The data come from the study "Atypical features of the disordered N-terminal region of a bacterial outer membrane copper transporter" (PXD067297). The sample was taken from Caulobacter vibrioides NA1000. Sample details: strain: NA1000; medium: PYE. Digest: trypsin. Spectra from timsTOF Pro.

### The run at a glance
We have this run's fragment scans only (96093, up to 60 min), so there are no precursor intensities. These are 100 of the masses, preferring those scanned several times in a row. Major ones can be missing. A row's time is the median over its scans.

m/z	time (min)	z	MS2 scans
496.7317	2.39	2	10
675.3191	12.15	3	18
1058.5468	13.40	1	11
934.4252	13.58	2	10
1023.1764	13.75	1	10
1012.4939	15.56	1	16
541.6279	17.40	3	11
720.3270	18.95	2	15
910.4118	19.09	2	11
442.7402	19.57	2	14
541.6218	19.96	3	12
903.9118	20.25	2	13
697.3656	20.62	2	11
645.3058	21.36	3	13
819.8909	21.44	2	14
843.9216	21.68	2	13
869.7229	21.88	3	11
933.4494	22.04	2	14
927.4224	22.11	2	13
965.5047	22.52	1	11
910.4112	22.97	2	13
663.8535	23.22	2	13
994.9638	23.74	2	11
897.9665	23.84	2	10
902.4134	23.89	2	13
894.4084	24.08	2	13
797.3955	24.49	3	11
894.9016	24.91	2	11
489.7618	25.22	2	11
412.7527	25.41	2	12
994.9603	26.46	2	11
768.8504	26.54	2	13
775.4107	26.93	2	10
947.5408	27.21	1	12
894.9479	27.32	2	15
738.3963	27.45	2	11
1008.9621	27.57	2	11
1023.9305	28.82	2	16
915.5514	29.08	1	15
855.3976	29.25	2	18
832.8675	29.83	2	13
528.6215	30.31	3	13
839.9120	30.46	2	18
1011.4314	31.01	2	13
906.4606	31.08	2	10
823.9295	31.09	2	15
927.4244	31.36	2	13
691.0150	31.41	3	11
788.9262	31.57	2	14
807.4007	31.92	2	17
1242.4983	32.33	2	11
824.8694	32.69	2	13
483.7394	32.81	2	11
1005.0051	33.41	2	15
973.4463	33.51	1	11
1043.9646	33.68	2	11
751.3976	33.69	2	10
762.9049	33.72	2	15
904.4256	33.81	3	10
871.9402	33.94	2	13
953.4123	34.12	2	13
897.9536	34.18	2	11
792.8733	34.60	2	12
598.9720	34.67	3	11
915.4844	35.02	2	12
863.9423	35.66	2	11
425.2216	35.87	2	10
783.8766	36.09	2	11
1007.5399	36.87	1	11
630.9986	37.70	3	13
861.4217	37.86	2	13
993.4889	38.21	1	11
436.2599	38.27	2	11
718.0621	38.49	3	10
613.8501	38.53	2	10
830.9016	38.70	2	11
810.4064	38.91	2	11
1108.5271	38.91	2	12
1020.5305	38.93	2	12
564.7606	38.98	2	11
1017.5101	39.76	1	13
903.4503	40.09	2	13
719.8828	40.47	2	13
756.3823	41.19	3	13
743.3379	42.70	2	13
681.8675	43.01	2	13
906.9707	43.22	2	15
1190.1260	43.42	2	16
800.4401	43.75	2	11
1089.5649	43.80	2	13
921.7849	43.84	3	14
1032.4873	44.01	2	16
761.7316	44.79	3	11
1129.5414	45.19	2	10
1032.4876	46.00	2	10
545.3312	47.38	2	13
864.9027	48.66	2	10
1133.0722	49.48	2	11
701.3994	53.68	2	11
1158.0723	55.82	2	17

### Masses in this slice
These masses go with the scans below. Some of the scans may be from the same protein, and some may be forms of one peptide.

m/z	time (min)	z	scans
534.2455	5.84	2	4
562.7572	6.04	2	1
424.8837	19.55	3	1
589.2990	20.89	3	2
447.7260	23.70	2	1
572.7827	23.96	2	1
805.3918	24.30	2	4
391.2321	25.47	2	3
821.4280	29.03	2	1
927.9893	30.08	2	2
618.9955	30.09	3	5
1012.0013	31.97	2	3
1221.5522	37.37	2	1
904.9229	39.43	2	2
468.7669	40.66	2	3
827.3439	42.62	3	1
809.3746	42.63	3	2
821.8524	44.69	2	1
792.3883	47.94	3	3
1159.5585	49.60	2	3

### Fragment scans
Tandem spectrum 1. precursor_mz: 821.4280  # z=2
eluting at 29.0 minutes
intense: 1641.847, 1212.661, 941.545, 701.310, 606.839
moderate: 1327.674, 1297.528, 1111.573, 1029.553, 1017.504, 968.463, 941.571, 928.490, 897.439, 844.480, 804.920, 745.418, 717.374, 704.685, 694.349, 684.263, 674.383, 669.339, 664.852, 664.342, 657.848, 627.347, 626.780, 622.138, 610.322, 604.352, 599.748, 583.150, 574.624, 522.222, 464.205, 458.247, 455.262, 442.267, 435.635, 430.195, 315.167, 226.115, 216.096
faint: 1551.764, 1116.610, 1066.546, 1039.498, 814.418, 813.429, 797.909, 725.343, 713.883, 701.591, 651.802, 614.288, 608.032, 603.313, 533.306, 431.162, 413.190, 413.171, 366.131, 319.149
Ions assigned: 216.096 (b2); 315.167 (b3); 413.171 (b4-NH3); 430.195 (b4); 606.839 (y14++); 614.288 (b6); 664.342 (y15++); 674.383 (y8); 701.310 (b7); 713.883 (y16++); 745.418 (y9); 844.480 (y10); 897.439 (b9); 941.545 (y11); 968.463 (b10); 1039.498 (b11); 1212.661 (y14); 1327.674 (y15); 1641.847 (parent)
Candidates, best first:
- SQVDPSSPVAAAATAAAK: near certain, 99%

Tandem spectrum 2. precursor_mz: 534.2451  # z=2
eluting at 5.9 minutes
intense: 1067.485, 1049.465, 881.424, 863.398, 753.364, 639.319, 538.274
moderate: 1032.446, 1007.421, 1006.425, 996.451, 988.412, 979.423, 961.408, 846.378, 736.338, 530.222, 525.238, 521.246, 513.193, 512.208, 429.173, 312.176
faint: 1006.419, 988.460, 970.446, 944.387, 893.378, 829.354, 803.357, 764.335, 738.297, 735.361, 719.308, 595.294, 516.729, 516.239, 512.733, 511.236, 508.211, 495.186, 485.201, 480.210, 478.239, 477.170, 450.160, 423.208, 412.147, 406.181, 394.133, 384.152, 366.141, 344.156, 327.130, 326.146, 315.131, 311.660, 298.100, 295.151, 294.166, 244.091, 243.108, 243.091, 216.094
Ions assigned: 243.108 (int QN); 244.091 (int DQ); 294.166 (y2-H2O); 295.151 (y2-NH3); 298.100 (b3-NH3); 312.176 (y2); 315.131 (b3); 326.146 (int QNT-H2O); 344.156 (int QNT); 412.147 (b4-NH3); 423.208 (y3-H2O); 429.173 (b4); 512.208 (b5-H2O); 513.193 (b5-NH3); 521.246 (y4-NH3); 525.238 (parent-H2O++); 530.222 (b5); 538.274 (y4); 639.319 (y5); 735.361 (y6-H2O); 736.338 (y6-NH3); 753.364 (y6); 881.424 (y7); 893.378 (b8); 979.423 (y8-NH3); 996.451 (y8); 1067.485 (parent)
Candidates, best first:
- ADQNTPEHR: near certain, 99%

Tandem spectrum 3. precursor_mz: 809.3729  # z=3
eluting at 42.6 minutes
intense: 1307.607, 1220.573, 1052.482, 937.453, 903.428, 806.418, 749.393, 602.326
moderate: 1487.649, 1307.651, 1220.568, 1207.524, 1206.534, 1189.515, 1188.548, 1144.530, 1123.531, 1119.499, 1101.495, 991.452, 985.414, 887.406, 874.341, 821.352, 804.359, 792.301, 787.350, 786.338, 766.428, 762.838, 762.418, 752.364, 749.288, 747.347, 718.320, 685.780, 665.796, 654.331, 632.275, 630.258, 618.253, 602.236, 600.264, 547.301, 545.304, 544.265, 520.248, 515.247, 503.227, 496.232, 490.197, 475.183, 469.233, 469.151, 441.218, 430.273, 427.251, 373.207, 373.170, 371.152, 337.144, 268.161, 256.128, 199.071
Ions assigned: 256.128 (int SPA); 373.207 (int SVVS); 430.273 (y4); 469.233 (y9++); 545.304 (y5); 602.326 (y6); 618.253 (b6); 749.393 (y7); 786.338 (b8-H2O); 804.359 (b8); 806.418 (y8); 903.428 (b9); 937.453 (y9); 1052.482 (y10); 1101.495 (b11-H2O); 1119.499 (b11); 1123.531 (y11); 1206.534 (b12); 1220.573 (y12); 1307.607 (y13)
Candidates, best first:
- GTLEGC[+57.0215]SVVSESPADMGFGDAAIR: near certain, 99%

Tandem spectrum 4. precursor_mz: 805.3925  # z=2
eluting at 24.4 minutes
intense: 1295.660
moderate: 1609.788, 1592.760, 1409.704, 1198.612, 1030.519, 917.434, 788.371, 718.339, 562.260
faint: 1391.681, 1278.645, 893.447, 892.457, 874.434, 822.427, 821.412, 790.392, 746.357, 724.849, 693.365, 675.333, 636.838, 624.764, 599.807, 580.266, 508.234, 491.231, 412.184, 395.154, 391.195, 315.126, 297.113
Ions assigned: 391.195 (y3); 395.154 (b4-NH3); 412.184 (b4); 491.231 (b5-H2O); 562.260 (b6-H2O); 580.266 (b6); 599.807 (y11++); 693.365 (b7); 718.339 (y6); 821.412 (b8); 874.434 (b9-H2O); 892.457 (b9); 917.434 (y8); 1030.519 (y9); 1198.612 (y11); 1278.645 (y12-NH3); 1295.660 (y12); 1391.681 (y13-H2O); 1409.704 (y13); 1609.788 (parent)
Candidates, best first:
- EANPPALQAPTETDR: near certain, 99%

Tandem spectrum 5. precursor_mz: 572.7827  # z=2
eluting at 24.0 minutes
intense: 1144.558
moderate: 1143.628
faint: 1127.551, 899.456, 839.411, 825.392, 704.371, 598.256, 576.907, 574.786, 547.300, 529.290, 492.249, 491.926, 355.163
Ions assigned: 529.290 (y4-H2O); 547.300 (y4); 598.256 (b4); 825.392 (y6); 839.411 (b6); 1144.558 (parent)
Candidates, best first:
- YRYDQLMR: very likely, 90%

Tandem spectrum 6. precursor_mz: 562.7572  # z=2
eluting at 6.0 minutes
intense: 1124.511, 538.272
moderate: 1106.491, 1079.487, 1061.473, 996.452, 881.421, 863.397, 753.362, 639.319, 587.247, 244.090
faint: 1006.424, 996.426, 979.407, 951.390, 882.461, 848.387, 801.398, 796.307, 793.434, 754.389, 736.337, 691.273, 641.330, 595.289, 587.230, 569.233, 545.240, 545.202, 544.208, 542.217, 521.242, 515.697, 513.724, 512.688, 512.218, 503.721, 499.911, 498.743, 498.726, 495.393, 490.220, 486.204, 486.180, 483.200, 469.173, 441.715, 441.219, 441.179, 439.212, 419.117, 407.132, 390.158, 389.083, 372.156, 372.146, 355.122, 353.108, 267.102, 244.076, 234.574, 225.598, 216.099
Relative to scan 2, the neutral mass is about 57.02 Da heavier. Recurring here: that scan's y4, y5, y6, y7 and y8. Moved by the same mass: that scan's b3 to 372.156, b4 to 486.204, b5 to 587.247.
Ions assigned: 216.099 (a2); 244.090 (b2); 355.122 (b3-NH3); 372.156 (b3); 441.219 (y3); 469.173 (b4-NH3); 486.204 (b4); 490.220 (y8-NH3++); 498.726 (y8++); 521.242 (y4-NH3); 538.272 (y4); 569.233 (b5-H2O); 587.247 (b5); 639.319 (y5); 736.337 (y6-NH3); 753.362 (y6); 796.307 (b7-NH3); 863.397 (y7-H2O); 881.421 (y7); 979.407 (y8-NH3); 996.452 (y8); 1124.511 (parent)
Candidates, best first:
- [+57.0215]-ADQNTPEHR: likely, 80%
- another sequence or form: long shot, 20%

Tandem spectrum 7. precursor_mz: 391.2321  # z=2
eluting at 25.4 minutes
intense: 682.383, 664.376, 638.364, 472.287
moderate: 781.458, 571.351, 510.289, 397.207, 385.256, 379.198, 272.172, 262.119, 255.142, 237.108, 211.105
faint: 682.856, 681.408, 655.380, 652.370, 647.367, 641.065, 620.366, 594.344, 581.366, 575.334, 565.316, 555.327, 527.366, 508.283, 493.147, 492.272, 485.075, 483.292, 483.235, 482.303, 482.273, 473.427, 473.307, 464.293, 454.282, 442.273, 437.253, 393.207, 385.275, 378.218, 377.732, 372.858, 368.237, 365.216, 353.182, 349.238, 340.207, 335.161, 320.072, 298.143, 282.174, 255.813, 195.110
Ions assigned: 211.105 (b2); 454.282 (y4-H2O); 472.287 (y4); 571.351 (y5); 781.458 (parent)
Candidates, best first:
- [-17.0265]-QVVPVTR: toss-up, 55%
- another sequence or form: toss-up, 45%

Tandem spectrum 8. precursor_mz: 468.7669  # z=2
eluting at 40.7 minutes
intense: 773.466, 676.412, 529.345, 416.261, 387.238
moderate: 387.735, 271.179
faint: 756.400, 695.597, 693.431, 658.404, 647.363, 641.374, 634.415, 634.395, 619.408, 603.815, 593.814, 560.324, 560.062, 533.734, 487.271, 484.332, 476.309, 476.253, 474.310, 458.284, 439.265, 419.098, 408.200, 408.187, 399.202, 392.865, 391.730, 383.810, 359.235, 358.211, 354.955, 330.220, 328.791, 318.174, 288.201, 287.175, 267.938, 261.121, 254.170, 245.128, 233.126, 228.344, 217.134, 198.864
Ions assigned: 217.134 (int PF-CO); 233.126 (a2); 245.128 (int PF); 261.121 (b2); 271.179 (y2-NH3); 288.201 (y2); 358.211 (int PFL); 359.235 (y3); 387.238 (y7++); 408.187 (b3); 416.261 (y4); 529.345 (y5); 676.412 (y6); 773.466 (y7)
Candidates, best first:
- YPFLGALR: near certain, 99%

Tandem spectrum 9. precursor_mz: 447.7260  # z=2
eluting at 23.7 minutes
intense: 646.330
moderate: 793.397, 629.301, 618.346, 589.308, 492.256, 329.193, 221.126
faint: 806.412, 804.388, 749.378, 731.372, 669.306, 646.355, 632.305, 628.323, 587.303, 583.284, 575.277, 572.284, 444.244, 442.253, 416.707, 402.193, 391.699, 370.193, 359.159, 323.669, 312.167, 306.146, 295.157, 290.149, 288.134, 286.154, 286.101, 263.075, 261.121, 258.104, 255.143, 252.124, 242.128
Ions assigned: 221.126 (a2); 255.143 (y2-NH3); 261.121 (int PY); 288.134 (b3-H2O); 295.157 (y5++); 306.146 (b3); 312.167 (y3-NH3); 323.669 (y6++); 329.193 (y3); 492.256 (y4); 572.284 (y5-NH3); 589.308 (y5); 629.301 (y6-NH3); 646.330 (y6); 793.397 (y7)
Candidates, best first:
- TFGPYGPR: near certain, 99%

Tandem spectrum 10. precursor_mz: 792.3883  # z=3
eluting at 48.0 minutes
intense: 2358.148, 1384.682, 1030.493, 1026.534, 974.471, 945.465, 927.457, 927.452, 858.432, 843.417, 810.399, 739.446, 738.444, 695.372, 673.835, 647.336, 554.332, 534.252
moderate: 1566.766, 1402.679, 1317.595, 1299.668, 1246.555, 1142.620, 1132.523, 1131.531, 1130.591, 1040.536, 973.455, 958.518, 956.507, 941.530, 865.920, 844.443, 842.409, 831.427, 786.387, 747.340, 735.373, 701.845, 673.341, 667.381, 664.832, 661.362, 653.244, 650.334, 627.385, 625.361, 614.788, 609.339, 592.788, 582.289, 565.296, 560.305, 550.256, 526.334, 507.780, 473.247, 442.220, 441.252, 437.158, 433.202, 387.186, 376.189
Ions assigned: 387.186 (int SLAD); 433.202 (y5); 534.252 (y6); 582.289 (b5); 647.336 (y7); 667.381 (a6); 695.372 (b6); 786.387 (parent-H2O+++); 810.399 (y8); 858.432 (b7); 927.457 (b8-H2O); 945.465 (b8); 973.455 (y9); 1030.493 (y10); 1040.536 (b9-H2O); 1131.531 (y11); 1246.555 (y12); 1317.595 (y13); 1384.682 (b13-H2O); 1402.679 (b13)
Candidates, best first:
- LPQDQIYSLADTGYYLTGDGGK: near certain, 99%

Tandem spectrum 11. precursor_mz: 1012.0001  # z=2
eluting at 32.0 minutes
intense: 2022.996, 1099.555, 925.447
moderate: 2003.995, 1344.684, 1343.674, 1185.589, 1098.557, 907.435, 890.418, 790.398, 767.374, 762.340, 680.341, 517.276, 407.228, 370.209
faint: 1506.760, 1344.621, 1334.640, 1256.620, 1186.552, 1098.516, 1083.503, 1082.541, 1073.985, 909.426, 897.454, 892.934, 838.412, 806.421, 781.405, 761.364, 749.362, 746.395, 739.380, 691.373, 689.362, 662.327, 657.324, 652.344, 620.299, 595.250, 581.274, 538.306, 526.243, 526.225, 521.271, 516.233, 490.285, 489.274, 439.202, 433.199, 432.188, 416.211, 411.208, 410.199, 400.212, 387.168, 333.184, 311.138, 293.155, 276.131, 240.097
Ions assigned: 311.138 (int FY); 370.209 (b3); 407.228 (y3); 517.276 (b4); 521.271 (y4); 620.299 (y12-NH3++); 652.344 (a5); 662.327 (b5-H2O); 680.341 (b5); 689.362 (y6); 739.380 (a6); 749.362 (b6-H2O); 767.374 (b6); 838.412 (b7); 907.435 (b8-H2O); 925.447 (b8); 1098.557 (y10); 1185.589 (y11); 1256.620 (y12); 1334.640 (b12); 1343.674 (y13); 1344.684 (y13 isotope); 2022.996 (parent)
Candidates, best first:
- LQQFYSASPPNTPANPYK: near certain, 99%

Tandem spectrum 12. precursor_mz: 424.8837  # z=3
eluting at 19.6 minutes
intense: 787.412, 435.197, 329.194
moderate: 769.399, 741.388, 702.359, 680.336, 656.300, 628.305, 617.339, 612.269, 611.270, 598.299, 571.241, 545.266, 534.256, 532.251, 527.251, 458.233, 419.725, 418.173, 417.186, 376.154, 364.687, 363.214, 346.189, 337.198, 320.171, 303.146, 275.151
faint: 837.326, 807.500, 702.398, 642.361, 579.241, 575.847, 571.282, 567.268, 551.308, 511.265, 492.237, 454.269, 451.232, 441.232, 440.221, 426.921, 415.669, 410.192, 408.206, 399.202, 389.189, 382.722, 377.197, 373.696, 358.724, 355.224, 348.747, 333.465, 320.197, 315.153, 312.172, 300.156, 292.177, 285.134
Ions assigned: 292.177 (a2); 303.146 (b2-NH3); 312.172 (y3-NH3); 320.171 (b2); 329.194 (y3); 364.687 (b6++); 399.202 (b7-H2O++); 408.206 (b7++); 417.186 (b3-H2O); 418.173 (b3-NH3); 419.725 (y8++); 435.197 (b3); 440.221 (y4-H2O); 458.233 (y4); 492.237 (b9-H2O++); 527.251 (y5-H2O); 532.251 (b4); 545.266 (y5); 611.270 (y6-NH3); 628.305 (y6); 741.388 (y7)
Candidates, best first:
- RYDPLT[-18.0106]SEGPR: likely, 75%
- RYDPLTS[-18.0106]EGPR: long shot, 15%

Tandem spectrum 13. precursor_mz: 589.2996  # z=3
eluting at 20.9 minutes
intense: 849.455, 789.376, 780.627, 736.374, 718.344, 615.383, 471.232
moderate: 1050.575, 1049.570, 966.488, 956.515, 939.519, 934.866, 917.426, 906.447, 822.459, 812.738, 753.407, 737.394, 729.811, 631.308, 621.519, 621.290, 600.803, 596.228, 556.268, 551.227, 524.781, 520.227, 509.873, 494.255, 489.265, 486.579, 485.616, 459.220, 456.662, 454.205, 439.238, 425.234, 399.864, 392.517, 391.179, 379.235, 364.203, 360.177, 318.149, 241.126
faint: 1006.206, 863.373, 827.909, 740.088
Relative to scan 4, this peptide measures about 156.11 Da heavier. Recurring here: that scan's y6 and y8. Moved by the same mass: scan 4's b6 to 736.374 (b7 here), b7 to 849.455 (b8 here).
Ions assigned: 360.177 (b7-NH3++); 379.235 (int PPAL); 425.234 (b8++); 454.205 (b4-NH3); 459.220 (y8++); 471.232 (b4); 489.265 (b9++); 494.255 (y14+++); 520.227 (y4); 524.781 (b10++); 621.290 (y5); 718.344 (y6); 736.374 (b7); 789.376 (y7); 849.455 (b8); 917.426 (y8)
Candidates, best first:
- REANPPALQAPTETDR: very likely, 90%

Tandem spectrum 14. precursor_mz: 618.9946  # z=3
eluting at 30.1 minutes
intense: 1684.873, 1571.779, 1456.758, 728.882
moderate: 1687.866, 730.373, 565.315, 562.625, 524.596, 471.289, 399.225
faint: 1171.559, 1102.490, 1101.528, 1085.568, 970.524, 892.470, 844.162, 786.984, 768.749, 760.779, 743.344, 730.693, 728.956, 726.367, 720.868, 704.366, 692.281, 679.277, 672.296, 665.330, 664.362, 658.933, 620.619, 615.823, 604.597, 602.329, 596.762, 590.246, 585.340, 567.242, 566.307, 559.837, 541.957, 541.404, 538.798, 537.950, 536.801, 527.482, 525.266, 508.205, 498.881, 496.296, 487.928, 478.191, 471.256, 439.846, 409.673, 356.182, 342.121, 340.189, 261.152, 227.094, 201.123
Ions assigned: 261.152 (y2); 399.225 (b4); 471.289 (y4); 524.596 (y14+++); 536.801 (y9++); 565.315 (y10++); 585.340 (y5); 615.823 (y11++); 726.367 (b7); 728.882 (y13++); 892.470 (y16++); 1456.758 (y13); 1571.779 (y14); 1684.873 (y15)
Candidates, best first:
- AVIDPETGRPAYNPLNK: near certain, 99%

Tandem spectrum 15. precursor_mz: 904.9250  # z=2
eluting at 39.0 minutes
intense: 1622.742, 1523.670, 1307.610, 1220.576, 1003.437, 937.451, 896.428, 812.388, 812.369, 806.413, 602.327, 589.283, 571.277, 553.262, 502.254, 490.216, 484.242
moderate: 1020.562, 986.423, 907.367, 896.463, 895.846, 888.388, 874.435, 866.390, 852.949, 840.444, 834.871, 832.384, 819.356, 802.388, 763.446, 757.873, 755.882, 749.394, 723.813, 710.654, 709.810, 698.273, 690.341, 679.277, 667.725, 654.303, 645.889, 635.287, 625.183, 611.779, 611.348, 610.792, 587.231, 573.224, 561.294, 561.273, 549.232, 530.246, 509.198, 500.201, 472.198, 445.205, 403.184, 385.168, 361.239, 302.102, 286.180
Against scan 3, this peptide measures about 617.26 Da lighter. Recurring here: scan 3's y6, y7, y8, y9, y12 and y13. Shifted by that mass: that scan's b12 to 589.283 (b6 here).
Ions assigned: 286.180 (b3); 403.184 (int VSES); 484.242 (b5-H2O); 502.254 (b5); 553.262 (y11-H2O++); 571.277 (b6-H2O); 589.283 (b6); 602.327 (y6); 610.792 (y12++); 654.303 (y13++); 709.810 (y14-H2O++); 749.394 (y7); 806.413 (y8); 896.428 (parent-NH3++); 937.451 (y9); 1003.437 (b10); 1220.576 (y12); 1307.610 (y13); 1523.670 (y15); 1622.742 (y16)
Candidates, best first:
- SVVSESPADMGFGDAAIR: very likely, 90%

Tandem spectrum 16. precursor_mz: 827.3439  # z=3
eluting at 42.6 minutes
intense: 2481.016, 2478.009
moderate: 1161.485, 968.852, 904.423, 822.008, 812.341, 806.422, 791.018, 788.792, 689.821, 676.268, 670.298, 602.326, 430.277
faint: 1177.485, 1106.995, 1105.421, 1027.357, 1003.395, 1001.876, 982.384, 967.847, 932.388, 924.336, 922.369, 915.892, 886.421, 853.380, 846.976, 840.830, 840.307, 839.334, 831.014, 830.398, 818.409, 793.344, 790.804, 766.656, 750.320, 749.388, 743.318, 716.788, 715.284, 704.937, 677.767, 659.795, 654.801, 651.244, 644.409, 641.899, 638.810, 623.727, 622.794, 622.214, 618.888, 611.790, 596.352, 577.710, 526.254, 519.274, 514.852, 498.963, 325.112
Ions assigned: 430.277 (y4); 602.326 (y6); 749.388 (y7); 806.422 (y8); 1003.395 (y19-NH3++); 1161.485 (y22++); 1177.485 (y11)
Candidates, best first:
- GTLEGC[+57.0215]SVVSESPADM[+15.9949]GFGDAAIR + a calcium ion in place of two protons (+37.947 Da) (site open): toss-up, 40%
- another sequence or form: toss-up, 60%

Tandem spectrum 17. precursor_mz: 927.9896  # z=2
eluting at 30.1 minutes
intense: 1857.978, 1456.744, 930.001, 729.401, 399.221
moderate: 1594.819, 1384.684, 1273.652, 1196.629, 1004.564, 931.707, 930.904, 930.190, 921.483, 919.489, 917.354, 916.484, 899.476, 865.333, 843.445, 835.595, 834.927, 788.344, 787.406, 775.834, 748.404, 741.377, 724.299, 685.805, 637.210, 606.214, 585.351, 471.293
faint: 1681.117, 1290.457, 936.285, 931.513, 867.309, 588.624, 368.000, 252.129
The same neutral mass as scan 14, at another charge and at about the same time. Shared peaks include that scan's b4, y4 and y13.
Ions assigned: 399.221 (b4); 471.293 (y4); 741.377 (b14++); 748.404 (y6); 899.476 (y8-NH3); 916.484 (y8); 919.489 (parent-NH3++); 921.483 (b9-H2O); 1384.684 (b13); 1456.744 (y13); 1594.819 (b15)
Candidates, best first:
- AVIDPETGRPAYNPLNK: very likely, 90%

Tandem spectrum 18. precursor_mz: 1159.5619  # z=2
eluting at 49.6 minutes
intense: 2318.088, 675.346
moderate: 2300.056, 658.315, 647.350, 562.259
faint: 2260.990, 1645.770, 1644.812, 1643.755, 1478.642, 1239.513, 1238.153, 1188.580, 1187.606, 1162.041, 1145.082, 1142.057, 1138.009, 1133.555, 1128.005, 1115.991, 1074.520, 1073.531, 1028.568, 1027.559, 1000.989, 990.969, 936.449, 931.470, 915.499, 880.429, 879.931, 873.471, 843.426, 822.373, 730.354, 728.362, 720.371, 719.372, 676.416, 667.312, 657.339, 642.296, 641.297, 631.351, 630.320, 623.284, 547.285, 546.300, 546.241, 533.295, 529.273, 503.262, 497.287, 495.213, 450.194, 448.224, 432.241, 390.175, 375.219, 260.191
Ions assigned: 375.219 (y3); 390.175 (int FQN); 432.241 (y4); 448.224 (b4); 503.262 (int FQNI); 533.295 (y5); 562.259 (b5); 647.350 (a6); 657.339 (b6-H2O); 658.315 (b6-NH3); 675.346 (b6); 719.372 (y6); 843.426 (b8); 990.969 (y18-H2O++); 1027.559 (b10); 1073.531 (y19++); 1187.606 (b11); 1643.755 (y15)
Candidates, best first:
- ATFQNIPAALC[+57.0215]PEADWTGDLK: near certain, 99%

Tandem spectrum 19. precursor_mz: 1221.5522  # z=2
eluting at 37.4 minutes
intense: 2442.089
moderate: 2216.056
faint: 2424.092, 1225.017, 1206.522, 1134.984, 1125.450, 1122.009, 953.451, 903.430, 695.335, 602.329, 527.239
Compared with scan 3, the neutral mass is about 15.99 Da heavier. The peaks in common include that scan's b9, b12 and y6. Shifted by that mass: scan 3's y9 to 953.451.
Ions assigned: 602.329 (y6); 903.430 (b9); 953.451 (y9); 1206.522 (b12); 2442.089 (parent)
Candidates, best first:
- GTLEGC[+57.0215]SVVSESPADM[+15.9949]GFGDAAIR: toss-up, 60%
- another sequence or form: toss-up, 40%

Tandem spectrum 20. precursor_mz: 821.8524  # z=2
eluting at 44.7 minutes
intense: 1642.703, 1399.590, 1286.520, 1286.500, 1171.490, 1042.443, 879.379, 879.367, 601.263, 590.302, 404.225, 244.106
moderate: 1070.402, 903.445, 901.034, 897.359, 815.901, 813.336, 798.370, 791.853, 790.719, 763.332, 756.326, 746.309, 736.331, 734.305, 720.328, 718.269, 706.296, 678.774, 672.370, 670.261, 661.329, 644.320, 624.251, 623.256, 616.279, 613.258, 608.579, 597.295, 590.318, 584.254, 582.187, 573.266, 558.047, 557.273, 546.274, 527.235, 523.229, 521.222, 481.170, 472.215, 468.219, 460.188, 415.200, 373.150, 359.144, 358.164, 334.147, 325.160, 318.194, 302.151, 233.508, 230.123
Ions assigned: 244.106 (b2); 358.164 (int LDE); 404.225 (y4); 415.200 (int WLD); 472.215 (b4); 521.222 (int LDEY); 573.266 (a5); 582.187 (int EYC[+57.0215]E); 590.302 (y5); 601.263 (b5); 746.309 (b6-H2O); 813.336 (parent-NH3++); 879.379 (y7); 1042.443 (y8); 1171.490 (y9); 1286.520 (y10); 1399.590 (y11); 1642.703 (parent)
Candidates, best first:
- GWLDEYC[+57.0215]EWSAAR: near certain, 99%

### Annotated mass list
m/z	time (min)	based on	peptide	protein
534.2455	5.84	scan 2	ADQNTPEHR	tonB1
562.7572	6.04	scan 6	[+57.0215]-ADQNTPEHR (uncertain)	tonB1, if the peptide is right
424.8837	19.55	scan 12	RYDPLT[-18.0106]SEGPR (site uncertain)	tonB1
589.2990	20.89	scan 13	REANPPALQAPTETDR	Lipoprotein (A0A0H3C6J5)
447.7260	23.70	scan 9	TFGPYGPR	Uncharacterized protein (A0A0H3C660)
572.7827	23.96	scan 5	YRYDQLMR	nuoH
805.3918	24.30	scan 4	EANPPALQAPTETDR	Lipoprotein (A0A0H3C6J5)
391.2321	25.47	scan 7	[-17.0265]-QVVPVTR (uncertain)	Gluconate kinase (A0A258DAB5), if the peptide is right
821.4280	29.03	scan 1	SQVDPSSPVAAAATAAAK	Lipoprotein (A0A0H3C6J5)
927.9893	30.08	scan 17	AVIDPETGRPAYNPLNK	Uncharacterized protein (A0A0H3C660)
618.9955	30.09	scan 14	AVIDPETGRPAYNPLNK	Uncharacterized protein (A0A0H3C660)
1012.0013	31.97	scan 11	LQQFYSASPPNTPANPYK	Uncharacterized protein (A0A0H3C660)
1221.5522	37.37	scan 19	GTLEGC[+57.0215]SVVSESPADM[+15.9949]GFGDAAIR (uncertain)	tonB1, if the peptide is right
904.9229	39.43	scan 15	SVVSESPADMGFGDAAIR	tonB1
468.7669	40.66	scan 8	YPFLGALR	nuoH
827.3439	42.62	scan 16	GTLEGC[+57.0215]SVVSESPADM[+15.9949]GFGDAAIR + a calcium ion in place of two protons (+37.947 Da) (site open) (only a guess)	tonB1, if the peptide is right
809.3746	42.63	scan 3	GTLEGC[+57.0215]SVVSESPADMGFGDAAIR	tonB1
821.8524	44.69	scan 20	GWLDEYC[+57.0215]EWSAAR	Uncharacterized protein (A0A0H3C660)
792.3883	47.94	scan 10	LPQDQIYSLADTGYYLTGDGGK	Uncharacterized protein (A0A0H3C660)
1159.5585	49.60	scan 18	ATFQNIPAALC[+57.0215]PEADWTGDLK	Uncharacterized protein (A0A0H3C660)

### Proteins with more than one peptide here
- Scans 1, 4 and 13: 3 peptides of Lipoprotein (CCNA_01445, A0A0H3C6J5). These scans cover residues 31-48 and 109-124 of its 146 residues.
- Scans 2, 3, 12 and 15: 4 peptides of TonB1 protein (tonB1, A0A0H3C912). These scans cover residues 2-21 and 188-211 of its 243 residues. Scans 6, 16 and 19 may belong here too.
- Scans 5 and 8: 2 peptides of NADH-quinone oxidoreductase subunit H (nuoH, Q9A6Y1). These scans cover residues 143-150 and 322-329 of its 356 residues.
- Scans 9, 10, 11, 14, 17, 18 and 20: 6 peptides of Uncharacterized protein (CCNA_00594, A0A0H3C660). These scans cover residues 79-160 and 223-239 of its 606 residues.